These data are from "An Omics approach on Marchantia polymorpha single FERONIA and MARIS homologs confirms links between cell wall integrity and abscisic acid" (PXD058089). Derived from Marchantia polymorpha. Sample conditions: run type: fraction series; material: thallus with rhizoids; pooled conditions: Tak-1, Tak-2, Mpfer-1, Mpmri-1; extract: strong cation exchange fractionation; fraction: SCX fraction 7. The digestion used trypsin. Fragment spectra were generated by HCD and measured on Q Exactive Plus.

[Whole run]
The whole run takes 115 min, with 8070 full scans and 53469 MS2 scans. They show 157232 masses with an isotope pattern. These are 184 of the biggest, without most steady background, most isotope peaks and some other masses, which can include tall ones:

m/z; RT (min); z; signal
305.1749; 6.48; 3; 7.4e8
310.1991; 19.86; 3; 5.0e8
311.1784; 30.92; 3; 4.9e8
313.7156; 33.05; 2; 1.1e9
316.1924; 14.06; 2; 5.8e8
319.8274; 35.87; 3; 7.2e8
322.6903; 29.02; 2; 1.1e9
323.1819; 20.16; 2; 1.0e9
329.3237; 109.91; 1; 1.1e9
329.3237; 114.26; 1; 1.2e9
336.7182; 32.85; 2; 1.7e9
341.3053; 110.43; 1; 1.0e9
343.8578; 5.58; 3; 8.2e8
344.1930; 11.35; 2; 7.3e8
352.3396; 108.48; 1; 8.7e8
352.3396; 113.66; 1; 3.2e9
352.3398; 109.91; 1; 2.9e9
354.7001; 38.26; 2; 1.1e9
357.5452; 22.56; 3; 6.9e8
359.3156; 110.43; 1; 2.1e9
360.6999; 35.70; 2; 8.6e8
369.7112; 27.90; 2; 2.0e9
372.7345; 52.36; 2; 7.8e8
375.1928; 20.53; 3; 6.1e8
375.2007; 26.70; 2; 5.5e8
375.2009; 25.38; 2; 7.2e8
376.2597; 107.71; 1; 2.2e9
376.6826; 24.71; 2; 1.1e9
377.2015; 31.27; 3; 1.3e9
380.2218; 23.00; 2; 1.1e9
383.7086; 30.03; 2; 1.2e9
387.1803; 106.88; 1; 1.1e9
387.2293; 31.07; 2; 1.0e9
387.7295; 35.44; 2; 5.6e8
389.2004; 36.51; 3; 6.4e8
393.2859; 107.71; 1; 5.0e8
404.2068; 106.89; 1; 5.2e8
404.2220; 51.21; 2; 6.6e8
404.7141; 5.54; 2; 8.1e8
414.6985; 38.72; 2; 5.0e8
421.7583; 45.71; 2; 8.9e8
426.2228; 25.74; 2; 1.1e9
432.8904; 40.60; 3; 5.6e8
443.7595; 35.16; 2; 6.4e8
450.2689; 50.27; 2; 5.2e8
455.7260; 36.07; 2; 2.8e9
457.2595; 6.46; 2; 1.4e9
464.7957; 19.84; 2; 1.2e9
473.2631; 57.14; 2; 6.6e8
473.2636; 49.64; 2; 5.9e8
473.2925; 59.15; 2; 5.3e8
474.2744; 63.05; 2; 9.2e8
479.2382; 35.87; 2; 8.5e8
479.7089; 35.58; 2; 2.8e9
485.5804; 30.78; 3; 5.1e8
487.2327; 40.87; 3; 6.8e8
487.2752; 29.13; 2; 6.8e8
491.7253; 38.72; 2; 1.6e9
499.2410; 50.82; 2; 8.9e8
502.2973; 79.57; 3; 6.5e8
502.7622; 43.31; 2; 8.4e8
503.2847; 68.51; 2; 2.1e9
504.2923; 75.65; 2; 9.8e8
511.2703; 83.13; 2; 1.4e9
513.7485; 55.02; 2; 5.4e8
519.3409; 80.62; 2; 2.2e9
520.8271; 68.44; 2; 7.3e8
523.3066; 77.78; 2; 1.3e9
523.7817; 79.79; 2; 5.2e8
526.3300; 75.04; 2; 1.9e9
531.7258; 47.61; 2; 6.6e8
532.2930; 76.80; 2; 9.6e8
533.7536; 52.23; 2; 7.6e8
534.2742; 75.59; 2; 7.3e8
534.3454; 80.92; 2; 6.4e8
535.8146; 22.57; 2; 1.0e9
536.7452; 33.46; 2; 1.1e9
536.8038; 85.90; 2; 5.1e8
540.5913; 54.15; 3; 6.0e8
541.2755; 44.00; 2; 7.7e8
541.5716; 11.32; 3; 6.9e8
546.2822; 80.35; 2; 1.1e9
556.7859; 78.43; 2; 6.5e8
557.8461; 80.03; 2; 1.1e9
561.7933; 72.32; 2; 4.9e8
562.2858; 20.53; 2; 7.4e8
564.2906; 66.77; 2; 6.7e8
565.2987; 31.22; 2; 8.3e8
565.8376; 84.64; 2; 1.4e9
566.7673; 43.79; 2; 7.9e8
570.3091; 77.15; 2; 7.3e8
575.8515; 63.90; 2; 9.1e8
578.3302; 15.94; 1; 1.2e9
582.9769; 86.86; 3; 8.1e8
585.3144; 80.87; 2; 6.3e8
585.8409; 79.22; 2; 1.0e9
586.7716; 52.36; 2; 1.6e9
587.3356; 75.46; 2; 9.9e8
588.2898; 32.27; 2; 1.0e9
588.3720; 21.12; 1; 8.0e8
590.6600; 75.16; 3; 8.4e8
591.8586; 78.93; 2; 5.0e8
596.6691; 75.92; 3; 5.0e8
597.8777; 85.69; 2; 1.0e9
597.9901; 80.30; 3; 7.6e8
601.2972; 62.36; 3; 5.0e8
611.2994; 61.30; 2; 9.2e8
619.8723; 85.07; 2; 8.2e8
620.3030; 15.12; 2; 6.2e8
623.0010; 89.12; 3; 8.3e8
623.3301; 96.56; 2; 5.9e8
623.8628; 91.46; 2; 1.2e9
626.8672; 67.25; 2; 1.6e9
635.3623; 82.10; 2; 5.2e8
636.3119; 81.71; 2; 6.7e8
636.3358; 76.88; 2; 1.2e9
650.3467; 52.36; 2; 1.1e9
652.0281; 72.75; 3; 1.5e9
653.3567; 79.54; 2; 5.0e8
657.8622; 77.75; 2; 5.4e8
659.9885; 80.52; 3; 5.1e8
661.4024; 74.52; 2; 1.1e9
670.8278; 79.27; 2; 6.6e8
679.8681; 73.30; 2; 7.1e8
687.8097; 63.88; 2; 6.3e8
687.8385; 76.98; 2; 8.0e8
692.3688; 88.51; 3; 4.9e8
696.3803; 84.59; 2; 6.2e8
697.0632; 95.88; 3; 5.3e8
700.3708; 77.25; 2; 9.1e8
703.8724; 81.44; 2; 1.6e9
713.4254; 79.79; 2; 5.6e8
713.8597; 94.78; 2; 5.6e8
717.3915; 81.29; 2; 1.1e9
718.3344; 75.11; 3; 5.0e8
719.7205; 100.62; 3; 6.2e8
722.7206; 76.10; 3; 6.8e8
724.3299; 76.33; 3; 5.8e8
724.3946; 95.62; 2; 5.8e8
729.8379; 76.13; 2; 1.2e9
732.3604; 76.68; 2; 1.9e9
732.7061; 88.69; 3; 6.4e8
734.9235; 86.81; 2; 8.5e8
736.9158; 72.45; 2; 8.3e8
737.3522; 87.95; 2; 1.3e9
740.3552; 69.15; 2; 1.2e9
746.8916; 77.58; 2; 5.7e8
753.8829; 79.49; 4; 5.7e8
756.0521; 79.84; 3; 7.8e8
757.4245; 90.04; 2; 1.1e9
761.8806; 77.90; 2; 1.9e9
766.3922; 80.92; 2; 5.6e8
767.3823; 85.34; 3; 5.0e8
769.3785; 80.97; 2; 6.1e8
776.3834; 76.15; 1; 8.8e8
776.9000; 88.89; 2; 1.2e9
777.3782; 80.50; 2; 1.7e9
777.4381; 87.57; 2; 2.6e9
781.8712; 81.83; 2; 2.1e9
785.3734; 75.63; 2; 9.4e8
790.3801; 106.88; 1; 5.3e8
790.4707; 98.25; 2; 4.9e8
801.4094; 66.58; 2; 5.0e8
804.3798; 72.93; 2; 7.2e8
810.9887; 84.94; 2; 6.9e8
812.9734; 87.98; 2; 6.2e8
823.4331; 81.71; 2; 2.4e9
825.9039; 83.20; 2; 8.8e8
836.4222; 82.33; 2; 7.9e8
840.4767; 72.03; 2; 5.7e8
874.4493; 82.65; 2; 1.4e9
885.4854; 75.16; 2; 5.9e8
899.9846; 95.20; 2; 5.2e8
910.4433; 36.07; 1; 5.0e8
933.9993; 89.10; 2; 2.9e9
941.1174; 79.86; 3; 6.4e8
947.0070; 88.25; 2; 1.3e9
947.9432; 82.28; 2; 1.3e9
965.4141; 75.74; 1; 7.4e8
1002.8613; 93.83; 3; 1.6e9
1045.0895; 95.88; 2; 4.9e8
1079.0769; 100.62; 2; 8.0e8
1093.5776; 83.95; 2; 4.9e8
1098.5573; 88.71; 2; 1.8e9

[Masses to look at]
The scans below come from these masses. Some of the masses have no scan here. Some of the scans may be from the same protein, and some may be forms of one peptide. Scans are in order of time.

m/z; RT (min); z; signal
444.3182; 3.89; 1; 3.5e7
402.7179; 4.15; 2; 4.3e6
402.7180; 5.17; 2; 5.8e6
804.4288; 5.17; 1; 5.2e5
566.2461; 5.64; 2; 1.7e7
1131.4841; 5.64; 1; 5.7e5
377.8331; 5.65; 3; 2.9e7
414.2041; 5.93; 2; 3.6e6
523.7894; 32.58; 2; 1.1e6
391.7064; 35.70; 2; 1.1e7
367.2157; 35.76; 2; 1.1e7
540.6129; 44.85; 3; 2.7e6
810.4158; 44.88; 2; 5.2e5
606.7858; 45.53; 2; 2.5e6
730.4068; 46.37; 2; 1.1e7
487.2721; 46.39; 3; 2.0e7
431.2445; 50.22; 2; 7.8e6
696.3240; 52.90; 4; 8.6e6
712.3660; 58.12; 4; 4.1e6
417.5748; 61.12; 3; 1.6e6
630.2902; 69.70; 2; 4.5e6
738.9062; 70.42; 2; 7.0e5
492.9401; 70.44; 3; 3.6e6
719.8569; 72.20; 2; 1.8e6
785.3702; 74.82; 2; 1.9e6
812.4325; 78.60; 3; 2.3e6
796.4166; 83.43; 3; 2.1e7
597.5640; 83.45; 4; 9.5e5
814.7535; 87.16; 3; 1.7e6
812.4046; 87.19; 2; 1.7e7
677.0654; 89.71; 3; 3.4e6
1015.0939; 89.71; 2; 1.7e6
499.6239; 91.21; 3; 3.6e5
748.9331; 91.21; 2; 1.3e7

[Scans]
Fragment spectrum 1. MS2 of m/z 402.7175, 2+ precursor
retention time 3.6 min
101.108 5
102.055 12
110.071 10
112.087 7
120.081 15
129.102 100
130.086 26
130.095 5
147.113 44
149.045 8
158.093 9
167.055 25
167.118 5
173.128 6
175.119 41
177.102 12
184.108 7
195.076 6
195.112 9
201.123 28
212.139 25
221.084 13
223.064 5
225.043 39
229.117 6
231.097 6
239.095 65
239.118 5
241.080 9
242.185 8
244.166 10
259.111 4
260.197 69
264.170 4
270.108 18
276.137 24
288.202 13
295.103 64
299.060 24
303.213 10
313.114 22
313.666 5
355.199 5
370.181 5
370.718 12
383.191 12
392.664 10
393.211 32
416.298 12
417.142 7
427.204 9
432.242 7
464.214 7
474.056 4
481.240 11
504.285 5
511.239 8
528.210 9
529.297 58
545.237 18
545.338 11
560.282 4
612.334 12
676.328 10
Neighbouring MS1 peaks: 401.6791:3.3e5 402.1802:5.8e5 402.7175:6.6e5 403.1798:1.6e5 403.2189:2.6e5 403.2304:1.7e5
Proposed sequence: KM[Oxidation]PGDLK
Reliability: 99%
Competing matches: none close
Protein: alanine--glyoxylate transaminase (AXG93_3337s1000, A0A176W3M4)
Ions assigned:
- 147.113: y1 +K
- 260.197: y2 +L
- 432.242: y4 +GD
- 529.297: y5 +P
- 676.328: y6 +M[Oxidation]
- 276.137: b2 +KM[Oxidation]
- 545.237: b5 +PGD
- 129.102: y1-H2O
- 130.086: y1-NH3
- 242.185: y2-H2O
- 612.334: y6-CH4SO
- 212.139: b2-CH4SO
- 259.111: b2-NH3
- 481.240: b5-CH4SO
- 528.210: b5-NH3
- 101.108: a1
- 370.718: precursor-CH4SO++
- 270.108: int(PGD)
- 383.191: int(PGDL)
- 417.142: int(M[Oxidation]PGD)

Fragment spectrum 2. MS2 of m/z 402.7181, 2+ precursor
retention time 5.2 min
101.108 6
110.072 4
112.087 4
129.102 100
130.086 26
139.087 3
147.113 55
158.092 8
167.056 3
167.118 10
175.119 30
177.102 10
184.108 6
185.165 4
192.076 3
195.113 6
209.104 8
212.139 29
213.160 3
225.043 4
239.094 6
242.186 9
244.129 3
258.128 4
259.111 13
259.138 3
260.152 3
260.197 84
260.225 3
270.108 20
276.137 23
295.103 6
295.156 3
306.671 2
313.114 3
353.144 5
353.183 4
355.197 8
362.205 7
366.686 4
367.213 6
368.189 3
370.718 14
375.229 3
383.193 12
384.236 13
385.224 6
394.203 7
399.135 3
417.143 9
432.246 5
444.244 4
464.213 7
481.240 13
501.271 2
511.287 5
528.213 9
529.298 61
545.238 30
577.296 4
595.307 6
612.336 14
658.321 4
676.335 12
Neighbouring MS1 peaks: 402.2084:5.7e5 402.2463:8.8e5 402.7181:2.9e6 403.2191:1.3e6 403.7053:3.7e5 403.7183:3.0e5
Same precursor as scan 1, but 2 min later. The peaks in common include scan 1's b2, b5, y1, y2, y4, y5 and y6.
Proposed sequence: KM[Oxidation]PGDLK
Reliability: 99%
Competing matches: none close
Protein: alanine--glyoxylate transaminase (AXG93_3337s1000, A0A176W3M4)
Ions assigned:
- 147.113: y1 +K
- 260.197: y2 +L
- 432.246: y4 +GD
- 529.298: y5 +P
- 676.335: y6 +M[Oxidation]
- 276.137: b2 +KM[Oxidation]
- 545.238: b5 +PGD
- 658.321: b6 +L
- 129.102: y1-H2O
- 130.086: y1-NH3
- 242.186: y2-H2O
- 511.287: y5-H2O
- 612.336: y6-CH4SO
- 212.139: b2-CH4SO
- 258.128: b2-H2O
- 259.111: b2-NH3
- 481.240: b5-CH4SO
- 528.213: b5-NH3
- 101.108: a1
- 370.718: precursor-CH4SO++
- 394.203: precursor-NH3++
- 270.108: int(PGD)
- 383.193: int(PGDL)
- 417.143: int(M[Oxidation]PGD)

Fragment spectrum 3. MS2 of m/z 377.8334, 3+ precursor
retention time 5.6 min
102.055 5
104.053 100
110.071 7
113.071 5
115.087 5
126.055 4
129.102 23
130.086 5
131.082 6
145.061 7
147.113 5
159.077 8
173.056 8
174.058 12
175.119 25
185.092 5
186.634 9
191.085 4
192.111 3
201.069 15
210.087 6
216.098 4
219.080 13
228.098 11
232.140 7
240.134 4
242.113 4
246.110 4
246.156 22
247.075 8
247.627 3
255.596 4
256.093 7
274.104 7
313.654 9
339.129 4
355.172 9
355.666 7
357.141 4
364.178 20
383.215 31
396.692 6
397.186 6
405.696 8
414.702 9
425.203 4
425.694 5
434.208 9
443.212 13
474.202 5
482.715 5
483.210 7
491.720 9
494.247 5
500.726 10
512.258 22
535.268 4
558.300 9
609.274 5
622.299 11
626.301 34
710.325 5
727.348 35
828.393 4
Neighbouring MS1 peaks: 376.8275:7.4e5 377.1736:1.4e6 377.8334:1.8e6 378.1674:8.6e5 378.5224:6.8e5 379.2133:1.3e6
Proposed sequence: MDGTTNEHAR
Reliability: 99%
Competing matches: none close
Protein: protein disulfide-isomerase (AXG93_1162s1200, A0A176WQY8)
Ions assigned:
- 175.119: y1 +R
- 246.156: y2 +A
- 383.215: y3 +H
- 192.111: y3++
- 512.258: y4 +E
- 626.301: y5 +N
- 313.654: y5++
- 727.348: y6 +T
- 364.178: y6++
- 828.393: y7 +T
- 414.702: y7++
- 443.212: y8++ +G
- 500.726: y9++ +D
- 247.075: b2 +MD
- 494.247: y4-H2O
- 247.627: y4-H2O++
- 609.274: y5-NH3
- 710.325: y6-NH3
- 355.172: y6-H2O++
- 355.666: y6-NH3++
- 405.696: y7-H2O++
- 434.208: y8-H2O++
- 491.720: y9-H2O++
- 219.080: a2
- 131.082: int(GT-CO)
- 145.061: int(DG-CO)
- 159.077: int(GT)
- 173.056: int(DG)
- 216.098: int(TN)
- 256.093: int(DGT-H2O)
- 274.104: int(DGT)
- 102.055: imm(E)
- 104.053: imm(M)
- 110.071: imm(H)

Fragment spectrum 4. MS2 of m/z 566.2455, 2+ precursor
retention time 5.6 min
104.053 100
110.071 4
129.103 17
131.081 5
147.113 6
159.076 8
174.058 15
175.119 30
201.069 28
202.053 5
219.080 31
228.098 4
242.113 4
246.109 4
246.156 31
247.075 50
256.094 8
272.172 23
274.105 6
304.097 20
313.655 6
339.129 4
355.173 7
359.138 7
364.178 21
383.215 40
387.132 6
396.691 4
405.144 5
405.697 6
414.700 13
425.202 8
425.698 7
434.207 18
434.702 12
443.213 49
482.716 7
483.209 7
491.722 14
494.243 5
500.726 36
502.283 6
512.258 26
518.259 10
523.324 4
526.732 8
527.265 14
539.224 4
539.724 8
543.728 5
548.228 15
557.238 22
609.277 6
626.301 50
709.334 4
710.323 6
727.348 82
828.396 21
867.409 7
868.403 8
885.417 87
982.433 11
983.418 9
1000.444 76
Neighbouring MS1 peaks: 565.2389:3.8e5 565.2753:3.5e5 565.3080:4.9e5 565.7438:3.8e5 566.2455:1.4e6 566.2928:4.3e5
The same neutral mass as scan 3, in a different charge state and at about the same time. Shared peaks include that scan's y5, y5++, y6, y6++, y7, y7++, y8++ and y9++.
Proposed sequence: MDGTTNEHAR
Reliability: 99%
Competing matches: none close
Protein: protein disulfide-isomerase (AXG93_1162s1200, A0A176WQY8)
Ions assigned:
- 175.119: y1 +R
- 246.156: y2 +A
- 383.215: y3 +H
- 512.258: y4 +E
- 626.301: y5 +N
- 313.655: y5++
- 727.348: y6 +T
- 364.178: y6++
- 828.396: y7 +T
- 414.700: y7++
- 885.417: y8 +G
- 443.213: y8++
- 1000.444: y9 +D
- 500.726: y9++
- 247.075: b2 +MD
- 304.097: b3 +G
- 405.144: b4 +T
- 494.243: y4-H2O
- 609.277: y5-NH3
- 709.334: y6-H2O
- 710.323: y6-NH3
- 355.173: y6-H2O++
- 405.697: y7-H2O++
- 867.409: y8-H2O
- 434.207: y8-H2O++
- 434.702: y8-NH3++
- 982.433: y9-H2O
- 983.418: y9-NH3
- 491.722: y9-H2O++
- 387.132: b4-H2O
- 219.080: a2
- 557.238: precursor-H2O++
- 131.081: int(GT-CO)
- 159.076: int(GT)
- 256.094: int(DGT-H2O)
- 274.105: int(DGT)
- 104.053: imm(M)
- 110.071: imm(H)

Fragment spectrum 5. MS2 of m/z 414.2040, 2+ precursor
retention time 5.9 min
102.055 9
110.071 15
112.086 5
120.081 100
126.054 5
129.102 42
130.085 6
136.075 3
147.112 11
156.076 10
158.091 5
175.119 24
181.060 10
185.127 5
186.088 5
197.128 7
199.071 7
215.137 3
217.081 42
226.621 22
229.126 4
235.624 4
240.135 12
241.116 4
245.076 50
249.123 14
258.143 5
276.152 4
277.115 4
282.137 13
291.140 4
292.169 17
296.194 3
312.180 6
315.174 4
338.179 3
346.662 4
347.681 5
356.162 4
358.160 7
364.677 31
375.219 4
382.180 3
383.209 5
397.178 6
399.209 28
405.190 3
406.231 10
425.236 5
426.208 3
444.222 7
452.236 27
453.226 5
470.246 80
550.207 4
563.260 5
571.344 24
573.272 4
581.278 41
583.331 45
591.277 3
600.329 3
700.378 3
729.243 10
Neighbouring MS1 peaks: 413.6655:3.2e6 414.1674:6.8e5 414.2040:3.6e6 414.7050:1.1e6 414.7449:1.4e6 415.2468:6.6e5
Proposed sequence: DEIASHR
Reliability: 99%
Competing matches: none close
Protein: Uncharacterized protein (AXG93_872s1200, A0A176VLG2)
Ions assigned:
- 175.119: y1 +R
- 312.180: y2 +H
- 399.209: y3 +S
- 470.246: y4 +A
- 235.624: y4++
- 583.331: y5 +I
- 292.169: y5++
- 245.076: b2 +DE
- 358.160: b3 +I
- 158.091: y1-NH3
- 382.180: y3-NH3
- 452.236: y4-H2O
- 226.621: y4-H2O++
- 347.681: y6-H2O++
- 217.081: a2
- 185.127: int(IA)
- 102.055: imm(E)
- 110.071: imm(H)
- 112.086: imm(R-NH3)

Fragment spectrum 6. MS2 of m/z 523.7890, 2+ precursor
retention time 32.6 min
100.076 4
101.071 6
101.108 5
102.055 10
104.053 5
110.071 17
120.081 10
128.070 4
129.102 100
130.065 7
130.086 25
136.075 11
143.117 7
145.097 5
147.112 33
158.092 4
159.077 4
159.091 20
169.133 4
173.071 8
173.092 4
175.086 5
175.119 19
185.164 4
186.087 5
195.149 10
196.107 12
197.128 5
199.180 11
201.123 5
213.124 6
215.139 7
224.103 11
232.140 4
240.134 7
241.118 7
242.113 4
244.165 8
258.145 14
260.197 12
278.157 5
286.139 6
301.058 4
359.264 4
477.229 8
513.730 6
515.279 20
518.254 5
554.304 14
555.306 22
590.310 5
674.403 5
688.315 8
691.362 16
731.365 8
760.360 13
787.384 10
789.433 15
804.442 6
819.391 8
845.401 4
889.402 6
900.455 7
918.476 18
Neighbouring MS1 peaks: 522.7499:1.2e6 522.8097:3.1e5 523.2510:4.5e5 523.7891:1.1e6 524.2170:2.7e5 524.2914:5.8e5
Proposed sequence: KEDVSEVLK
Reliability: 99%
Competing matches: none close
Protein: Uncharacterized protein (Mp_4g08550, A0AAF6B7T0)
Ions assigned:
- 147.112: y1 +K
- 260.197: y2 +L
- 359.264: y3 +V
- 674.403: y6 +VSE
- 789.433: y7 +D
- 918.476: y8 +E
- 258.145: b2 +KE
- 688.315: b6
- 787.384: b7 +V
- 129.102: y1-H2O
- 130.086: y1-NH3
- 240.134: b2-H2O
- 241.118: b2-NH3
- 101.108: a1
- 515.279: precursor-NH3++
- 102.055: imm(E)

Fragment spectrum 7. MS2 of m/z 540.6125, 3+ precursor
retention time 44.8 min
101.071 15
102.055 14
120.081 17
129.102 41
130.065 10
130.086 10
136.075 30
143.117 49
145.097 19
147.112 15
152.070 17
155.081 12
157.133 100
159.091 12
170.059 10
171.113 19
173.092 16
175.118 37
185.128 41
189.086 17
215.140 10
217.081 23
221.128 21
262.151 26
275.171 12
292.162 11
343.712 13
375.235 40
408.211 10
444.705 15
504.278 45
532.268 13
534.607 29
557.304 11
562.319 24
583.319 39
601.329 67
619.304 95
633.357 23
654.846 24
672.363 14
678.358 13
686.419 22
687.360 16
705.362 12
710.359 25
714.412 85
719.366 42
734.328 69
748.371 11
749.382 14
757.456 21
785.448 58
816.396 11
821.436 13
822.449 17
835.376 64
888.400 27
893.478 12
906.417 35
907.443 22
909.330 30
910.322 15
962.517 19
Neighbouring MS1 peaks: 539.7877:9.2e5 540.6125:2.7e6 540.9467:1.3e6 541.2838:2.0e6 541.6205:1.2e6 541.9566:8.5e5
Proposed sequence: LRETTLATDDEISR
Reliability: 99%
Competing matches: none close
Protein: Splicing factor 3A subunit 1 (AXG93_4542s1050, A0A176W0I9)
Ions assigned:
- 175.118: y1 +R
- 262.151: y2 +S
- 375.235: y3 +I
- 504.278: y4 +E
- 619.304: y5 +D
- 734.328: y6 +D
- 835.376: y7 +T
- 906.417: y8 +A
- 601.329: b5
- 714.412: b6 +L
- 785.448: b7 +A
- 888.400: y8-H2O
- 444.705: y8-H2O++
- 583.319: b5-H2O
- 292.162: b5-H2O++
- 686.419: a6
- 757.456: a7
- 534.607: precursor-H2O+++
- 145.097: int(AT-CO)
- 155.081: int(AT-H2O)
- 157.133: int(LA-CO)
- 173.092: int(AT)
- 185.128: int(LA)
- 189.086: int(TD-CO)
- 215.140: int(TL)
- 217.081: int(TD)
- 102.055: imm(E)

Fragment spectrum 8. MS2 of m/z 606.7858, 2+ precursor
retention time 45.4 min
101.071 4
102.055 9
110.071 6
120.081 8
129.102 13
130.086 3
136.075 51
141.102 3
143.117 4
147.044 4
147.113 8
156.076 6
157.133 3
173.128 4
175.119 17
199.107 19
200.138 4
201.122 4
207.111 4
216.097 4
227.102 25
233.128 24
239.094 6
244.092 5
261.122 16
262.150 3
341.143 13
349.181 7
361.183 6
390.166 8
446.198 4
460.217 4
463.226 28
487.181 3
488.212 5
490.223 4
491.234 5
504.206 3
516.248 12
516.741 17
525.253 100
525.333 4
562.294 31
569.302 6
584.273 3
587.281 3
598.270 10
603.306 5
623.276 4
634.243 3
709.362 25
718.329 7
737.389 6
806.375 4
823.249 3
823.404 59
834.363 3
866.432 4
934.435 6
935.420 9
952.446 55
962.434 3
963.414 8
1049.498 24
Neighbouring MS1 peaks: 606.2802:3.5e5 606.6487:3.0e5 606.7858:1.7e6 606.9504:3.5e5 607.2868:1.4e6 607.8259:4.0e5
Proposed sequence: YPENFVNSSR
Reliability: 99%
Competing matches: none close
Protein: R3H domain-containing protein (Mp_7g14380, A0AAF6BZI6)
Ions assigned:
- 175.119: y1 +R
- 262.150: y2 +S
- 349.181: y3 +S
- 463.226: y4 +N
- 562.294: y5 +V
- 709.362: y6 +F
- 823.404: y7 +N
- 952.446: y8 +E
- 1049.498: y9 +P
- 525.253: y9++
- 261.122: b2 +YP
- 390.166: b3 +E
- 504.206: b4 +N
- 446.198: y4-NH3
- 806.375: y7-NH3
- 934.435: y8-H2O
- 935.420: y8-NH3
- 516.248: y9-H2O++
- 516.741: y9-NH3++
- 487.181: b4-NH3
- 634.243: b5-NH3
- 233.128: a2
- 598.270: precursor-NH3++
- 199.107: int(PE-CO)
- 216.097: int(EN-CO)
- 227.102: int(PE)
- 244.092: int(EN)
- 341.143: int(PEN)
- 488.212: int(PENF)
- 587.281: int(PENFV)
- 102.055: imm(E)
- 120.081: imm(F)
- 136.075: imm(Y)
Another precursor seems to contribute: SDRPLPAESM[Oxidation]DLEGER (3+, m/z 606.62): y3 361.183, y4 490.223, b5 569.302, y5 603.306, b7 737.389, b8 866.432

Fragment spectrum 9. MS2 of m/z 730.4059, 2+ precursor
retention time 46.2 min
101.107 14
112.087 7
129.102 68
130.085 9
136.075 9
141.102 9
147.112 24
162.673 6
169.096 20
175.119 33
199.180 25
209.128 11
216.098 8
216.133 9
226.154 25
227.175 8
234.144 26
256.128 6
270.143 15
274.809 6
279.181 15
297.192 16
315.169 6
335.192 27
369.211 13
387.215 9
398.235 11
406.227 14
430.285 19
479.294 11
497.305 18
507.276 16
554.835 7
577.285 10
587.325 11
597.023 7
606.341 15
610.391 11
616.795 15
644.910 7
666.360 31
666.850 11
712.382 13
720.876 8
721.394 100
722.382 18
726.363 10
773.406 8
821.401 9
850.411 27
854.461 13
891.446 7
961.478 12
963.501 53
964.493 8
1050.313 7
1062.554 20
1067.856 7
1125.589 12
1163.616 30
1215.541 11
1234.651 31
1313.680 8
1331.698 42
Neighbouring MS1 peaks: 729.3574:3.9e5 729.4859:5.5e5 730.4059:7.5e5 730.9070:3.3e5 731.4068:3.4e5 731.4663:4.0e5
Proposed sequence: KPATVIEDVTATSK
Reliability: 99%
Competing matches: none close
Protein: protein disulfide-isomerase (AXG93_1162s1200, A0A176WQY8)
Ions assigned:
- 147.112: y1 +K
- 234.144: y2 +S
- 335.192: y3 +T
- 406.227: y4 +A
- 507.276: y5 +T
- 606.341: y6 +V
- 850.411: y8 +ED
- 963.501: y9 +I
- 1062.554: y10 +V
- 1163.616: y11 +T
- 1234.651: y12 +A
- 1331.698: y13 +P
- 666.360: y13++
- 226.154: b2 +KP
- 297.192: b3 +A
- 398.235: b4 +T
- 497.305: b5 +V
- 610.391: b6 +I
- 854.461: b8 +ED
- 1313.680: b13
- 129.102: y1-H2O
- 130.085: y1-NH3
- 216.133: y2-H2O
- 209.128: b2-NH3
- 279.181: b3-H2O
- 479.294: b5-H2O
- 101.107: a1
- 721.394: precursor-H2O++
- 141.102: int(PA-CO)
- 169.096: int(PA)
- 270.143: int(PAT)
- 369.211: int(PATV)

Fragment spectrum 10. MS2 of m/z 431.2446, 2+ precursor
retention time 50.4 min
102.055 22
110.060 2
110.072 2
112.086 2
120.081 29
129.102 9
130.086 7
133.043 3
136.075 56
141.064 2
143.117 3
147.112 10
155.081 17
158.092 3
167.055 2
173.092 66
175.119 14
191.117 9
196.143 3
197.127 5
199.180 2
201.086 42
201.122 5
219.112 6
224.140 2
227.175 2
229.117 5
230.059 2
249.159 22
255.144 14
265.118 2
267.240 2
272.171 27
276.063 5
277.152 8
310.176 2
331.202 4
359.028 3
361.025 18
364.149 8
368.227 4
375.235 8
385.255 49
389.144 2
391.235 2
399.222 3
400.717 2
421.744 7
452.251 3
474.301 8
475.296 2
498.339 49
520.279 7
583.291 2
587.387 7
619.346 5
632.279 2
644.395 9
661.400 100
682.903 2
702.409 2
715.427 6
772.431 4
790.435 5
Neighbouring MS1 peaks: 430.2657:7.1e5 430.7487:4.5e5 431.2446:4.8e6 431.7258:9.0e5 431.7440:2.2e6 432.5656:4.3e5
Proposed sequence: AEYILPR
Reliability: 80%
Competing matches: AEYLIPR - 20%
Protein: Uncharacterized protein (Mp_4g08550, A0AAF6B7T0)
Ions assigned under the best match:
- 175.119: y1 +R
- 272.171: y2 +P
- 385.255: y3 +L
- 498.339: y4 +I
- 661.400: y5 +Y
- 331.202: y5++
- 201.086: b2 +AE
- 364.149: b3 +Y
- 158.092: y1-NH3
- 255.144: y2-NH3
- 368.227: y3-NH3
- 772.431: y6-H2O
- 173.092: a2
- 199.180: int(IL-CO)
- 227.175: int(IL)
- 249.159: int(YI-CO)
- 277.152: int(YI)
- 102.055: imm(E)
- 112.086: imm(R-NH3)
- 136.075: imm(Y)

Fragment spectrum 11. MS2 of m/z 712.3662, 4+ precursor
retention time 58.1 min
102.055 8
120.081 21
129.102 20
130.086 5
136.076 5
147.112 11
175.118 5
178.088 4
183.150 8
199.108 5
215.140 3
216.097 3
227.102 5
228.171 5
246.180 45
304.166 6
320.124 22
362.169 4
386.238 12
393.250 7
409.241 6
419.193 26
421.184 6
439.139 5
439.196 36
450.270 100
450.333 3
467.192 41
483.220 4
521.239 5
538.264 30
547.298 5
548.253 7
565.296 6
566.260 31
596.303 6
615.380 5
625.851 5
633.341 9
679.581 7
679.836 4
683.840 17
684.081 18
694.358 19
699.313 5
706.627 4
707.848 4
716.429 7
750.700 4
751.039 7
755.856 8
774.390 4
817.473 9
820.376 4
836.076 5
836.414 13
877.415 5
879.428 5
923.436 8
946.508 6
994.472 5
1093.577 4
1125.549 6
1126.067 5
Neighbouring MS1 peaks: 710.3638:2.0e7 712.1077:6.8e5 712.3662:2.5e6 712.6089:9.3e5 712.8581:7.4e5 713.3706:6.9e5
Proposed sequence: LPEGGAAPTSKEQEDLEFETTTKPAAK with an M+1 precursor
Reliability: 90%
Competing matches: none close
Protein: Splicing factor 3A subunit 1 (AXG93_4542s1050, A0A176W0I9)
Ions assigned:
- 147.112: y1 +K
- 386.238: y4 +PAA
- 615.380: y6 +TK
- 716.429: y7 +T
- 817.473: y8 +T
- 409.241: y8++
- 946.508: y9 +E
- 1093.577: y10 +F
- 547.298: y10++
- 1125.549: y20++
- 750.700: y20+++
- 774.390: y21+++ +A
- 836.076: y24+++ +GGA
- 596.303: b7
- 755.856: b15++
- 129.102: y1-H2O
- 130.086: y1-NH3
- 183.150: a2
- 707.848: precursor-NH3++++
- 102.055: imm(E)
- 120.081: imm(F)
- 751.039: y20+++ isotope
- 836.414: y24+++ isotope

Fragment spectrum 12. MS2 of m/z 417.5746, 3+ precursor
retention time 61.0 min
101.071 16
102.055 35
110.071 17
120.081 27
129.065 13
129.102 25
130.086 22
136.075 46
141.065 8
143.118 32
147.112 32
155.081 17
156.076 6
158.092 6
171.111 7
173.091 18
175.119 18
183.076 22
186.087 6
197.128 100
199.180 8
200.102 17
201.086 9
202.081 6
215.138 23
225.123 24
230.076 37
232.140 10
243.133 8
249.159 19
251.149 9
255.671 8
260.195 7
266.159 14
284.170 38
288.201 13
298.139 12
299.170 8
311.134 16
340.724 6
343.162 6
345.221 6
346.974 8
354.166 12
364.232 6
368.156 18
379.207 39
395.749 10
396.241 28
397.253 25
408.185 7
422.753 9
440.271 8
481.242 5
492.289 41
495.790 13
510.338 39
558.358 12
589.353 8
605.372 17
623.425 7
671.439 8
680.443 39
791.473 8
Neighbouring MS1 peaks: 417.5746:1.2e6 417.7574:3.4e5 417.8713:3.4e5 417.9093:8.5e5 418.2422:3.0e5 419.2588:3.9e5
Proposed sequence: ELEAQGILLHK
Reliability: 99%
Competing matches: none close
Protein: R3H domain-containing protein (Mp_7g14380, A0AAF6BZI6)
Ions assigned:
- 147.112: y1 +K
- 284.170: y2 +H
- 397.253: y3 +L
- 510.338: y4 +L
- 255.671: y4++
- 623.425: y5 +I
- 680.443: y6 +G
- 340.724: y6++
- 440.271: y8++ +AQ
- 243.133: b2 +EL
- 129.102: y1-H2O
- 130.086: y1-NH3
- 266.159: y2-H2O
- 791.473: y7-NH3
- 396.241: y7-NH3++
- 495.790: y9-H2O++
- 225.123: b2-H2O
- 354.166: b3-H2O
- 102.055: a1
- 215.138: a2
- 299.170: int(QGI)
- 364.232: int(LLH)
- 101.071: imm(Q)
- 110.071: imm(H)

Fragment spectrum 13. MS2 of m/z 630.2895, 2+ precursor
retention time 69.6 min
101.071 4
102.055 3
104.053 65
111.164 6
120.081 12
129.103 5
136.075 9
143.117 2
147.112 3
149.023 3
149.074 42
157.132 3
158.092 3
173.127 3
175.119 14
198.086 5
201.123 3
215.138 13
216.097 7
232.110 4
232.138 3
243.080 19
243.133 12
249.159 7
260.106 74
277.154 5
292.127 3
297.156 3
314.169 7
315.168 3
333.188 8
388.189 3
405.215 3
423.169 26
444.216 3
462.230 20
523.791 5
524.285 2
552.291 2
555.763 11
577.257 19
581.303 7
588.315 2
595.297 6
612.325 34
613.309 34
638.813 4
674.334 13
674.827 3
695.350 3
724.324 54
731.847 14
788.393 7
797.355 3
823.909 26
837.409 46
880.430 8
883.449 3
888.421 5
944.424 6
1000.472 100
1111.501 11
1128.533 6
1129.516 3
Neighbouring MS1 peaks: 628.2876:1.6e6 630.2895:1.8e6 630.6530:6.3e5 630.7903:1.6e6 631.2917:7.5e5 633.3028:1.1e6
Proposed sequence: MQYLFDETGR
Reliability: 99%
Competing matches: none close
Protein: alanine--glyoxylate transaminase (AXG93_3337s1000, A0A176W3M4)
Ions assigned:
- 175.119: y1 +R
- 232.138: y2 +G
- 333.188: y3 +T
- 462.230: y4 +E
- 577.257: y5 +D
- 724.324: y6 +F
- 837.409: y7 +L
- 1000.472: y8 +Y
- 1128.533: y9 +Q
- 260.106: b2 +MQ
- 423.169: b3 +Y
- 158.092: y1-NH3
- 444.216: y4-H2O
- 1111.501: y9-NH3
- 555.763: y9-H2O++
- 243.080: b2-NH3
- 232.110: a2
- 249.159: int(YL-CO)
- 277.154: int(YL)
- 292.127: int(QY)
- 405.215: int(QYL)
- 101.071: imm(Q)
- 102.055: imm(E)
- 104.053: imm(M)
- 120.081: imm(F)
- 136.075: imm(Y)

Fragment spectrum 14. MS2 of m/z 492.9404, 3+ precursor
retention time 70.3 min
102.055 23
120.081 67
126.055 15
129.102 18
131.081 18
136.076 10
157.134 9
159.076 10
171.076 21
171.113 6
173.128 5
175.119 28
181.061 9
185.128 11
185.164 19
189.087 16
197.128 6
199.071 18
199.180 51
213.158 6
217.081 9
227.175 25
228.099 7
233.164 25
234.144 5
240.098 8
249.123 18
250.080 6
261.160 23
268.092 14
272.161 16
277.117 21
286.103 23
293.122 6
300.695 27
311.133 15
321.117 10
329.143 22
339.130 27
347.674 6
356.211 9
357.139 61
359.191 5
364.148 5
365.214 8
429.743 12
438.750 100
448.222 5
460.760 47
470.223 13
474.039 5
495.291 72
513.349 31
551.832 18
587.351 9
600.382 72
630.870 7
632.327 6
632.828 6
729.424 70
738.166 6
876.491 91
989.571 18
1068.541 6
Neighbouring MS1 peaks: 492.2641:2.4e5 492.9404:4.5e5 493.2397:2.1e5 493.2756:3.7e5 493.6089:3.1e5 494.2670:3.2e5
Proposed sequence: ESSALIFESPIKR
Reliability: 99%
Competing matches: none close
Protein: protein disulfide-isomerase (AXG93_1162s1200, A0A176WQY8)
Ions assigned:
- 175.119: y1 +R
- 513.349: y4 +PIK
- 600.382: y5 +S
- 300.695: y5++
- 729.424: y6 +E
- 365.214: y6++
- 876.491: y7 +F
- 438.750: y7++
- 989.571: y8 +I
- 495.291: y8++
- 551.832: y9++ +L
- 587.351: y10++ +A
- 630.870: y11++ +S
- 217.081: b2 +ES
- 356.211: y6-H2O++
- 429.743: y7-H2O++
- 199.071: b2-H2O
- 286.103: b3-H2O
- 357.139: b4-H2O
- 470.223: b5-H2O
- 102.055: a1
- 189.087: a2
- 131.081: int(SA-CO)
- 157.134: int(AL-CO)
- 159.076: int(SA)
- 185.128: int(AL)
- 199.180: int(LI-CO)
- 227.175: int(LI)
- 233.164: int(IF-CO)
- 249.123: int(FE-CO)
- 261.160: int(IF)
- 272.161: int(SAL)
- 277.117: int(FE)
- 359.191: int(SSAL)
- 364.148: int(FES)
- 120.081: imm(F)

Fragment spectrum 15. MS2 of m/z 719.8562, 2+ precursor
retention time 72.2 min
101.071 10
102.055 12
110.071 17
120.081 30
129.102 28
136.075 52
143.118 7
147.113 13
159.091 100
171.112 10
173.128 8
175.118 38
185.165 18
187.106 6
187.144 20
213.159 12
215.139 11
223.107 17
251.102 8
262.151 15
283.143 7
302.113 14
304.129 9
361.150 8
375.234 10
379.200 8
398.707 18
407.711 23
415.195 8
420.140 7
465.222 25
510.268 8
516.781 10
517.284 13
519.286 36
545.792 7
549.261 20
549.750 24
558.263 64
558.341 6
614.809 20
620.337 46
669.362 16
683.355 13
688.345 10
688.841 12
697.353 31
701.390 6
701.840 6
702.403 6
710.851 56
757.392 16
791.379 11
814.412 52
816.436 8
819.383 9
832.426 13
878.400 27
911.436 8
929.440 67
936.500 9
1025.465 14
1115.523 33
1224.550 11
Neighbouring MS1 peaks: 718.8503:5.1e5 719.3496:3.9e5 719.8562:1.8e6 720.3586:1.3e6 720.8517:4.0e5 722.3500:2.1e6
Proposed sequence: [Gln->pyro-Glu]-QVIWDGHTGSISR
Reliability: 99%
Competing matches: none close
Protein: Splicing factor 3A subunit 1 (AXG93_4542s1050, A0A176W0I9)
Ions assigned:
- 175.118: y1 +R
- 262.151: y2 +S
- 375.234: y3 +I
- 519.286: y5 +GS
- 620.337: y6 +T
- 757.392: y7 +H
- 379.200: y7++
- 814.412: y8 +G
- 407.711: y8++
- 929.440: y9 +D
- 465.222: y9++
- 1115.523: y10 +W
- 558.263: y10++
- 614.809: y11++ +I
- 510.268: b4
- 819.383: b7 +DGH
- 398.707: y8-H2O++
- 911.436: y9-H2O
- 549.261: y10-H2O++
- 549.750: y10-NH3++
- 791.379: a7
- 710.851: precursor-H2O++
- 185.165: int(VI-CO)
- 213.159: int(VI)
- 302.113: int(WD)
- 415.195: int(IWD)
- 101.071: imm(Q)
- 110.071: imm(H)
- 159.091: imm(W)

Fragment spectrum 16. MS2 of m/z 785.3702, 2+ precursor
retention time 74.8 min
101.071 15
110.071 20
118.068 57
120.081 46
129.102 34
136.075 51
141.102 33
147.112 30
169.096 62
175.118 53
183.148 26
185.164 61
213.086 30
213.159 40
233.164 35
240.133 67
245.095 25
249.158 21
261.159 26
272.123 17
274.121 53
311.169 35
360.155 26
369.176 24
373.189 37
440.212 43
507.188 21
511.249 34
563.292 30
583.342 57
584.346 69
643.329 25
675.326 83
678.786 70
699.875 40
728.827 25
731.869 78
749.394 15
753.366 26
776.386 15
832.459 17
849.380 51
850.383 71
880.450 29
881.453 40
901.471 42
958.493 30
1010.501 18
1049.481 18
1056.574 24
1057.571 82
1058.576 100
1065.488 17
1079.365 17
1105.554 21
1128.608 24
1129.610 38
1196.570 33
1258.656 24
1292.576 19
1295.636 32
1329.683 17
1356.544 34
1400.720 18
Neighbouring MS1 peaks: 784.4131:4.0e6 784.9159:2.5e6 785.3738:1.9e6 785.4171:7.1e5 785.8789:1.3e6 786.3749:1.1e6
Proposed sequence: FLMEGEINVENM[Oxidation]K
Reliability: 85%
Competing matches: FLM[Oxidation]EGEINVENMK - 5%
Protein: protein disulfide-isomerase (AXG93_1162s1200, A0A176WQY8)
Ions assigned under the best match:
- 147.112: y1 +K
- 1049.481: y9
- 261.159: b2 +FL
- 129.102: y1-H2O
- 233.164: a2
- 753.366: precursor-CH4SO++
- 120.081: imm(F)
Another precursor seems to contribute: APAAEAPAGFTPPELK (2+, m/z 783.91): b2 169.096, b3 240.133, b4 311.169, b5 440.212, b6 511.249, y5 583.342, y10 1056.574

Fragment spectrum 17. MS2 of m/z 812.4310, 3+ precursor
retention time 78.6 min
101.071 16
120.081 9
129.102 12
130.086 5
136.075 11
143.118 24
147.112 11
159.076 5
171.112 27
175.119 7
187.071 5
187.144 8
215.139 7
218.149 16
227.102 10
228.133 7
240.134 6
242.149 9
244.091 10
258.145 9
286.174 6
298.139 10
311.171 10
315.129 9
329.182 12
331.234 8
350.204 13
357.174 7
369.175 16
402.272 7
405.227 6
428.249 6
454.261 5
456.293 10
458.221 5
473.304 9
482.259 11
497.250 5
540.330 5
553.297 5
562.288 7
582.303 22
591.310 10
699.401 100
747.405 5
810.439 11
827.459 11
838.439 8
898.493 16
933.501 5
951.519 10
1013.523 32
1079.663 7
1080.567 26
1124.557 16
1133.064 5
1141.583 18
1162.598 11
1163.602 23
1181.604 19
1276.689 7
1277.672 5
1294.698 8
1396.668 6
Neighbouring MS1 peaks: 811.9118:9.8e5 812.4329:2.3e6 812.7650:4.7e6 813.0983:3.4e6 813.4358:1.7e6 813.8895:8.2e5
Proposed sequence: VASAVATHTLETLQDAQPEAAIAK
Reliability: 99%
Competing matches: none close
Protein: R3H domain-containing protein (Mp_7g14380, A0AAF6BZI6)
Ions assigned:
- 147.112: y1 +K
- 218.149: y2 +A
- 331.234: y3 +I
- 402.272: y4 +A
- 473.304: y5 +A
- 699.401: y7 +PE
- 350.204: y7++
- 827.459: y8 +Q
- 898.493: y9 +A
- 1013.523: y10 +D
- 1141.583: y11 +Q
- 171.112: b2 +VA
- 258.145: b3 +S
- 329.182: b4 +A
- 428.249: b5 +V
- 838.439: b9
- 951.519: b10 +L
- 1080.567: b11 +E
- 1181.604: b12 +T
- 591.310: b12++
- 1294.698: b13 +L
- 129.102: y1-H2O
- 130.086: y1-NH3
- 810.439: y8-NH3
- 405.227: y8-H2O++
- 1124.557: y11-NH3
- 562.288: y11-H2O++
- 240.134: b3-H2O
- 311.171: b4-H2O
- 1163.602: b12-H2O
- 582.303: b12-H2O++
- 1276.689: b13-H2O
- 143.118: a2
- 159.076: int(AS)
- 187.071: int(DA)
- 187.144: int(TL-CO)
- 215.139: int(TL)
- 227.102: int(PE)
- 242.149: int(LQ)
- 244.091: int(QD)
- 298.139: int(PEA)
- 315.129: int(QDA)
- 357.174: int(LQD)
- 369.175: int(PEAA)
- 458.221: int(TLQD)
- 482.259: int(PEAAI)
- 553.297: int(PEAAIA)
- 101.071: imm(Q)

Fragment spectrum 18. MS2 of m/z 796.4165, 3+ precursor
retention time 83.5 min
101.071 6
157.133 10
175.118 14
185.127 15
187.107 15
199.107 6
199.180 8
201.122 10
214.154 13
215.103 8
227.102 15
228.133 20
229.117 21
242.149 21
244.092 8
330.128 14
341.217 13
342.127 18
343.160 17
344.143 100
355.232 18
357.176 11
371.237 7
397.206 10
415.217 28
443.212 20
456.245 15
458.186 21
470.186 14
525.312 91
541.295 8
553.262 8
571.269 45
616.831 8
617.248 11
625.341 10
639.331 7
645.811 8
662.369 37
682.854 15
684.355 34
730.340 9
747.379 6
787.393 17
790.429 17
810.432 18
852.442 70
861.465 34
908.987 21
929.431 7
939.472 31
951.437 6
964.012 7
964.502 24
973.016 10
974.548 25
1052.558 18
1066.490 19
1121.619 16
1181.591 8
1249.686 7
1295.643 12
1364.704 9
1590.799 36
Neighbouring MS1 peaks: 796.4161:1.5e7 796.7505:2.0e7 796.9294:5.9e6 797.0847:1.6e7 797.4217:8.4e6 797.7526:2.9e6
Proposed sequence: IDDVQLIPEDQFLAQHPGPVR
Reliability: 99%
Competing matches: none close
Protein: Splicing factor 3A subunit 1 (AXG93_4542s1050, A0A176W0I9)
Ions assigned:
- 175.118: y1 +R
- 371.237: y3 +PV
- 525.312: y5 +PG
- 662.369: y6 +H
- 790.429: y7 +Q
- 861.465: y8 +A
- 974.548: y9 +L
- 1121.619: y10 +F
- 1249.686: y11 +Q
- 625.341: y11++
- 1364.704: y12 +D
- 682.854: y12++
- 747.379: y13++ +E
- 1590.799: y14 +P
- 852.442: y15++ +I
- 908.987: y16++ +L
- 973.016: y17++ +Q
- 229.117: b2 +ID
- 344.143: b3 +D
- 443.212: b4 +V
- 571.269: b5 +Q
- 684.355: b6 +L
- 616.831: y11-NH3++
- 787.393: y14-NH3++
- 964.012: y17-H2O++
- 964.502: y17-NH3++
- 553.262: b5-H2O
- 201.122: a2
- 415.217: a4
- 187.107: int(DV-CO)
- 199.107: int(PE-CO)
- 214.154: int(QL-CO)
- 215.103: int(DV)
- 227.102: int(PE)
- 228.133: int(VQ)
- 242.149: int(QL)
- 244.092: int(DQ)
- 330.128: int(DDV)
- 341.217: int(VQL)
- 342.127: int(PED)
- 343.160: int(DVQ)
- 355.232: int(QLI)
- 456.245: int(DVQL)
- 458.186: int(DDVQ)
- 470.186: int(PEDQ)
- 730.340: int(PEDQFL)
- 101.071: imm(Q)
Another precursor seems to contribute: ALLNEIEGASITYAK (2+, m/z 796.93): b2 185.127, b5 541.295, y8 810.432, y9 939.472, y10 1052.558, y12 1295.643

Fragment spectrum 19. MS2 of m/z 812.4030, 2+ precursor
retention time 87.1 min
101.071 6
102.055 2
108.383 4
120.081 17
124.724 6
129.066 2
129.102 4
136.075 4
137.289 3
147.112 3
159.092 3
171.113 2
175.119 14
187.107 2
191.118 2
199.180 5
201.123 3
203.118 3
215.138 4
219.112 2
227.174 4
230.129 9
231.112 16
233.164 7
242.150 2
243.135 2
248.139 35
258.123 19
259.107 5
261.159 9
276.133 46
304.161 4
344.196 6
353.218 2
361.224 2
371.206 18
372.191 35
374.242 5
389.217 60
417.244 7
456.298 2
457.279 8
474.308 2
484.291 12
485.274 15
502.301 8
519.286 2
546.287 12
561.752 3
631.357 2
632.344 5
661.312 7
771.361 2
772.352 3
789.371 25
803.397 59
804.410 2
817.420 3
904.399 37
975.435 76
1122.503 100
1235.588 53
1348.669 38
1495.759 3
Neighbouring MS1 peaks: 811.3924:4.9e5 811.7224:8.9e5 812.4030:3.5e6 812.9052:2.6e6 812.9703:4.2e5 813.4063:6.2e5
Proposed sequence: QFLLFADQDELER
Reliability: 99%
Competing matches: none close
Protein: protein disulfide-isomerase (AXG93_1162s1200, A0A176WQY8)
Ions assigned:
- 175.119: y1 +R
- 304.161: y2 +E
- 417.244: y3 +L
- 546.287: y4 +E
- 661.312: y5 +D
- 789.371: y6 +Q
- 904.399: y7 +D
- 975.435: y8 +A
- 1122.503: y9 +F
- 561.752: y9++
- 1235.588: y10 +L
- 1348.669: y11 +L
- 276.133: b2 +QF
- 389.217: b3 +L
- 502.301: b4 +L
- 771.361: y6-H2O
- 772.352: y6-NH3
- 258.123: b2-H2O
- 259.107: b2-NH3
- 371.206: b3-H2O
- 372.191: b3-NH3
- 484.291: b4-H2O
- 485.274: b4-NH3
- 631.357: b5-H2O
- 632.344: b5-NH3
- 817.420: b7-H2O
- 101.071: a1
- 248.139: a2
- 361.224: a3
- 474.308: a4
- 803.397: precursor-H2O++
- 191.118: int(FA-CO)
- 199.180: int(LL-CO)
- 215.138: int(EL-CO)
- 219.112: int(FA)
- 227.174: int(LL)
- 233.164: int(FL-CO)
- 243.135: int(EL)
- 261.159: int(FL)
- 374.242: int(FLL)
- 102.055: imm(E)
- 120.081: imm(F)

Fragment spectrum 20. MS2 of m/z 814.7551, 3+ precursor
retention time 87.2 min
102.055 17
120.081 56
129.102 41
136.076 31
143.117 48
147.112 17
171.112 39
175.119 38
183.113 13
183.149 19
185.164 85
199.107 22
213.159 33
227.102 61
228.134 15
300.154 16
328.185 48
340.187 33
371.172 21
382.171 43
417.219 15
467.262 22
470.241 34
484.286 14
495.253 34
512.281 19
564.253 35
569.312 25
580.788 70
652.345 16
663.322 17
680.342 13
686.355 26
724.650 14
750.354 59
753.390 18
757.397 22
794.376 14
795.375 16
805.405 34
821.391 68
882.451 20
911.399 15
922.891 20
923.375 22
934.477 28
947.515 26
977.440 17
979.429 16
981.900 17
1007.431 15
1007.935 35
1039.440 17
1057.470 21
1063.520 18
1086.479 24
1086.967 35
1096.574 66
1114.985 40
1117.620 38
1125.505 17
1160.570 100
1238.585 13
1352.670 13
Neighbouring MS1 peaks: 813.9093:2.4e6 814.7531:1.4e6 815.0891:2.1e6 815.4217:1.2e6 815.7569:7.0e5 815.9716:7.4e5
Proposed sequence: GIGNGLPMAAVVTTPEIASVM[Oxidation]NQR
Reliability: 99%
Competing matches: none close
Protein: alanine--glyoxylate transaminase (AXG93_3337s1000, A0A176W3M4)
Ions assigned:
- 175.119: y1 +R
- 417.219: y3 +NQ
- 564.253: y4 +M[Oxidation]
- 663.322: y5 +V
- 750.354: y6 +S
- 821.391: y7 +A
- 934.477: y8 +I
- 1063.520: y9 +E
- 1160.570: y10 +P
- 580.788: y10++
- 171.112: b2 +GI
- 228.134: b3 +G
- 512.281: b6 +NGL
- 882.451: b10
- 686.355: y6-CH4SO
- 757.397: y7-CH4SO
- 1096.574: y10-CH4SO
- 382.171: b5-NH3
- 495.253: b6-NH3
- 143.117: a2
- 484.286: a6
- 300.154: int(TTP)
- 340.187: int(PEI)
- 371.172: int(PMAA)
- 470.241: int(PMAAV)
- 569.312: int(PMAAVV)
- 102.055: imm(E)

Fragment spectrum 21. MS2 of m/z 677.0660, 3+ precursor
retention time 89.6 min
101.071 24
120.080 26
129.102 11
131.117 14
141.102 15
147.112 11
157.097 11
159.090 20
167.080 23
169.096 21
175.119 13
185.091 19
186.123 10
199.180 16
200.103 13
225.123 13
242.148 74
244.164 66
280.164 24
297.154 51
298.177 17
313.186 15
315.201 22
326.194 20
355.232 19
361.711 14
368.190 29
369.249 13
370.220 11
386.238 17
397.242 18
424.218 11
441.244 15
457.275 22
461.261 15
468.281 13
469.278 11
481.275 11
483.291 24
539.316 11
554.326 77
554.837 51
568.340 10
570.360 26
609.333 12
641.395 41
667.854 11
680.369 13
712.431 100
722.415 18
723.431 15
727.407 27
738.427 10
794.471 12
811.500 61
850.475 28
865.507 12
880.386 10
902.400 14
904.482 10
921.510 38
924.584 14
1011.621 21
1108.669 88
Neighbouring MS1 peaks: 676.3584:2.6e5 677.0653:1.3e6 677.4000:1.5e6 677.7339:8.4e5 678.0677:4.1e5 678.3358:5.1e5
Proposed sequence: IQLQAPAQAPSLVAAIAAAPK
Reliability: 99%
Competing matches: none close
Protein: Splicing factor 3A subunit 1 (AXG93_4542s1050, A0A176W0I9)
Ions assigned:
- 147.112: y1 +K
- 244.164: y2 +P
- 315.201: y3 +A
- 386.238: y4 +A
- 457.275: y5 +A
- 570.360: y6 +I
- 641.395: y7 +A
- 712.431: y8 +A
- 811.500: y9 +V
- 924.584: y10 +L
- 1011.621: y11 +S
- 1108.669: y12 +P
- 554.837: y12++
- 738.427: y16++
- 242.148: b2 +IQ
- 355.232: b3 +L
- 483.291: b4 +Q
- 554.326: b5 +A
- 722.415: b7 +PA
- 850.475: b8 +Q
- 921.510: b9 +A
- 129.102: y1-H2O
- 298.177: y3-NH3
- 794.471: y9-NH3
- 225.123: b2-NH3
- 904.482: b9-NH3
- 141.102: int(AP-CO)
- 157.097: int(PS-CO)
- 167.080: int(PS-H2O)
- 169.096: int(AP)
- 185.091: int(PS)
- 200.103: int(QA)
- 297.154: int(QAP)
- 313.186: int(LQA)
- 368.190: int(QAPA)
- 397.242: int(PSLV)
- 441.244: int(QLQA)
- 468.281: int(PSLVA)
- 539.316: int(PSLVAA)
- 101.071: imm(Q)

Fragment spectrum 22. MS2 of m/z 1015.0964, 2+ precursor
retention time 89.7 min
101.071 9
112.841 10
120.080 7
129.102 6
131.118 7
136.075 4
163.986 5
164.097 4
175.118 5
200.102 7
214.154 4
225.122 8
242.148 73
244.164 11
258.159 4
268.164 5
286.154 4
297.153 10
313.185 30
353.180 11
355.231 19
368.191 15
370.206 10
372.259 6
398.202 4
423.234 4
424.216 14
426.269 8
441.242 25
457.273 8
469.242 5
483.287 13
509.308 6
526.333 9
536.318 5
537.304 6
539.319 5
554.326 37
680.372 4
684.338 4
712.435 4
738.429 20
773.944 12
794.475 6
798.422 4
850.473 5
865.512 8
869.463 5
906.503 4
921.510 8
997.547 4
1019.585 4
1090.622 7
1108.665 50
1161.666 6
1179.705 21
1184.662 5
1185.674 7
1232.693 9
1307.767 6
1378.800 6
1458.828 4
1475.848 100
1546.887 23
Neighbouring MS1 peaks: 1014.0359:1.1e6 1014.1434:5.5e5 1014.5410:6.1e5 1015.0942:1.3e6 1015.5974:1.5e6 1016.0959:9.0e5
Same neutral mass as scan 21, at another charge and at about the same time. Shared peaks include scan 21's b5, b8, b9, y2, y5, y8, y12 and y16++.
Proposed sequence: IQLQAPAQAPSLVAAIAAAPK
Reliability: 99%
Competing matches: none close
Protein: Splicing factor 3A subunit 1 (AXG93_4542s1050, A0A176W0I9)
Ions assigned:
- 244.164: y2 +PK
- 457.273: y5 +AAA
- 712.435: y8 +AAI
- 1108.665: y12
- 1179.705: y13 +A
- 1307.767: y14 +Q
- 1378.800: y15 +A
- 1475.848: y16 +P
- 738.429: y16++
- 1546.887: y17 +A
- 773.944: y17++
- 242.148: b2 +IQ
- 355.231: b3 +L
- 483.287: b4 +Q
- 554.326: b5 +A
- 850.473: b8 +PAQ
- 921.510: b9 +A
- 129.102: y1-H2O
- 794.475: y9-NH3
- 1458.828: y16-NH3
- 225.122: b2-NH3
- 536.318: b5-H2O
- 537.304: b5-NH3
- 214.154: a2
- 526.333: a5
- 200.102: int(QA)
- 297.153: int(QAP)
- 313.185: int(LQA)
- 368.191: int(QAPA)
- 370.206: int(QLQ)
- 441.242: int(QLQA)
- 539.319: int(PSLVAA)
- 101.071: imm(Q)

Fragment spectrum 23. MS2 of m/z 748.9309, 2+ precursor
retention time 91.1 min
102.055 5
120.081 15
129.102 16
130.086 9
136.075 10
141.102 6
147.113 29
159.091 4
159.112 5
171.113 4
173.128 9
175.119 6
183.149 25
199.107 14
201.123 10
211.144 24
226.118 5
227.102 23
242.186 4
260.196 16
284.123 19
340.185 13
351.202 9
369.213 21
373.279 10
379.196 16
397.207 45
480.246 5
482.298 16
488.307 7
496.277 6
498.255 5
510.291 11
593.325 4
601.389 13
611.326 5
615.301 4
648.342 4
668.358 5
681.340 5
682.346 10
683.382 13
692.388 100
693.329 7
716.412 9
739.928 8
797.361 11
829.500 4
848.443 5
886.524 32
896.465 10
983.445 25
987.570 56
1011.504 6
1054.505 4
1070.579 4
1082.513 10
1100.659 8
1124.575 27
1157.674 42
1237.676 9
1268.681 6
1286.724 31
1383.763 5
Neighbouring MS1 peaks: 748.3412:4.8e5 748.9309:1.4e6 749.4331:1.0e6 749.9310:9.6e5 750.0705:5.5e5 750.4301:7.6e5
Proposed sequence: LPEGLTGLDLDIIK
Reliability: 99%
Competing matches: none close
Protein: Splicing factor 3A subunit 1 (AXG93_4542s1050, A0A176W0I9)
Ions assigned:
- 147.113: y1 +K
- 260.196: y2 +I
- 373.279: y3 +I
- 488.307: y4 +D
- 601.389: y5 +L
- 716.412: y6 +D
- 829.500: y7 +L
- 886.524: y8 +G
- 987.570: y9 +T
- 1100.659: y10 +L
- 1157.674: y11 +G
- 1286.724: y12 +E
- 1383.763: y13 +P
- 692.388: y13++
- 211.144: b2 +LP
- 340.185: b3 +E
- 397.207: b4 +G
- 510.291: b5 +L
- 668.358: b7 +TG
- 896.465: b9 +LD
- 1124.575: b11 +LD
- 1237.676: b12 +I
- 129.102: y1-H2O
- 130.086: y1-NH3
- 242.186: y2-H2O
- 683.382: y13-H2O++
- 379.196: b4-H2O
- 593.325: b6-H2O
- 183.149: a2
- 369.213: a4
- 482.298: a5
- 739.928: precursor-H2O++
- 171.113: int(GL)
- 199.107: int(PE-CO)
- 227.102: int(PE)
- 284.123: int(PEG)
- 498.255: int(PEGLT)
- 102.055: imm(E)

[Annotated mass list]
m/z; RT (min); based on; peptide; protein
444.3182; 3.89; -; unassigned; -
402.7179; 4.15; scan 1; KM[Oxidation]PGDLK; alanine--glyoxylate transaminase (A0A176W3M4)
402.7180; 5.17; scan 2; KM[Oxidation]PGDLK; alanine--glyoxylate transaminase (A0A176W3M4)
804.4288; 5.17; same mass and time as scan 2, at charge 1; KM[Oxidation]PGDLK; alanine--glyoxylate transaminase (A0A176W3M4)
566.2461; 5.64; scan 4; MDGTTNEHAR; protein disulfide-isomerase (A0A176WQY8)
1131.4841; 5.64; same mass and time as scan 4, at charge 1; MDGTTNEHAR; protein disulfide-isomerase (A0A176WQY8)
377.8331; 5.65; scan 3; MDGTTNEHAR; protein disulfide-isomerase (A0A176WQY8)
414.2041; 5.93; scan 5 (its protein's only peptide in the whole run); DEIASHR; Uncharacterized protein (A0A176VLG2) (rests on one peptide)
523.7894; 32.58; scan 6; KEDVSEVLK; Uncharacterized protein (A0AAF6B7T0)
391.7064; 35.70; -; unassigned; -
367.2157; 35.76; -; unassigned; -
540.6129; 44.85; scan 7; LRETTLATDDEISR; Splicing factor 3A subunit 1 (A0A176W0I9)
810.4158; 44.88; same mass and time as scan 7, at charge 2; LRETTLATDDEISR; Splicing factor 3A subunit 1 (A0A176W0I9)
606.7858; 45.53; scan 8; YPENFVNSSR; R3H domain-containing protein (A0AAF6BZI6)
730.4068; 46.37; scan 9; KPATVIEDVTATSK; protein disulfide-isomerase (A0A176WQY8)
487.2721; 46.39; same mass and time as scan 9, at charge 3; KPATVIEDVTATSK; protein disulfide-isomerase (A0A176WQY8)
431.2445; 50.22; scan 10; AEYILPR (I or L uncertain); Uncharacterized protein (A0AAF6B7T0)
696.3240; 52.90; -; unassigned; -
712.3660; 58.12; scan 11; LPEGGAAPTSKEQEDLEFETTTKPAAK with an M+1 precursor; Splicing factor 3A subunit 1 (A0A176W0I9)
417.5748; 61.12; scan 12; ELEAQGILLHK; R3H domain-containing protein (A0AAF6BZI6)
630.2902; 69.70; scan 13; MQYLFDETGR; alanine--glyoxylate transaminase (A0A176W3M4)
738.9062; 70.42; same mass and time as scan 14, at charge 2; ESSALIFESPIKR; protein disulfide-isomerase (A0A176WQY8)
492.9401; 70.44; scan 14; ESSALIFESPIKR; protein disulfide-isomerase (A0A176WQY8)
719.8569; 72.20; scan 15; [Gln->pyro-Glu]-QVIWDGHTGSISR; Splicing factor 3A subunit 1 (A0A176W0I9)
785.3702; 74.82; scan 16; FLMEGEINVENM[Oxidation]K (site uncertain); protein disulfide-isomerase (A0A176WQY8)
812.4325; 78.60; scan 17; VASAVATHTLETLQDAQPEAAIAK; R3H domain-containing protein (A0AAF6BZI6)
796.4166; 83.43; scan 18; IDDVQLIPEDQFLAQHPGPVR; Splicing factor 3A subunit 1 (A0A176W0I9)
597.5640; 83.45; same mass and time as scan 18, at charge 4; IDDVQLIPEDQFLAQHPGPVR; Splicing factor 3A subunit 1 (A0A176W0I9)
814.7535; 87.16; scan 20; GIGNGLPMAAVVTTPEIASVM[Oxidation]NQR; alanine--glyoxylate transaminase (A0A176W3M4)
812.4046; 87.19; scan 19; QFLLFADQDELER; protein disulfide-isomerase (A0A176WQY8)
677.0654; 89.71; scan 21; IQLQAPAQAPSLVAAIAAAPK; Splicing factor 3A subunit 1 (A0A176W0I9)
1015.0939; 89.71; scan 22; IQLQAPAQAPSLVAAIAAAPK; Splicing factor 3A subunit 1 (A0A176W0I9)
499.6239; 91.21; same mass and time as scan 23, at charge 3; LPEGLTGLDLDIIK; Splicing factor 3A subunit 1 (A0A176W0I9)
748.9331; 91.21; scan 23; LPEGLTGLDLDIIK; Splicing factor 3A subunit 1 (A0A176W0I9)

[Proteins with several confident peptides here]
- Scans 1, 2, 13 and 20: 3 peptides of alanine--glyoxylate transaminase (AXG93_3337s1000, A0A176W3M4). These scans cover residues 95-104, 158-164 and 331-354 of its 486 residues.
- Scans 3, 4, 9, 14, 16 and 19: 5 peptides of protein disulfide-isomerase (AXG93_1162s1200, A0A176WQY8). These scans cover residues 357-382, 456-468, 552-561 and 611-624 of its 711 residues.
- Scans 6 and 10: 2 peptides of Uncharacterized protein (Mp_4g08550, A0AAF6B7T0). These scans cover residues 77-83 and 117-125 of its 495 residues.
- Scans 7, 11, 15, 18, 21, 22 and 23: 6 peptides of Splicing factor 3A subunit 1 (AXG93_4542s1050, A0A176W0I9). These scans cover residues 121-168, 182-195, 454-467, 504-516 and 701-721 of its 807 residues.
- Scans 8, 12 and 17: 3 peptides of R3H domain-containing protein (Mp_7g14380, A0AAF6BZI6). These scans cover residues 218-228, 483-506 and 611-620 of its 949 residues.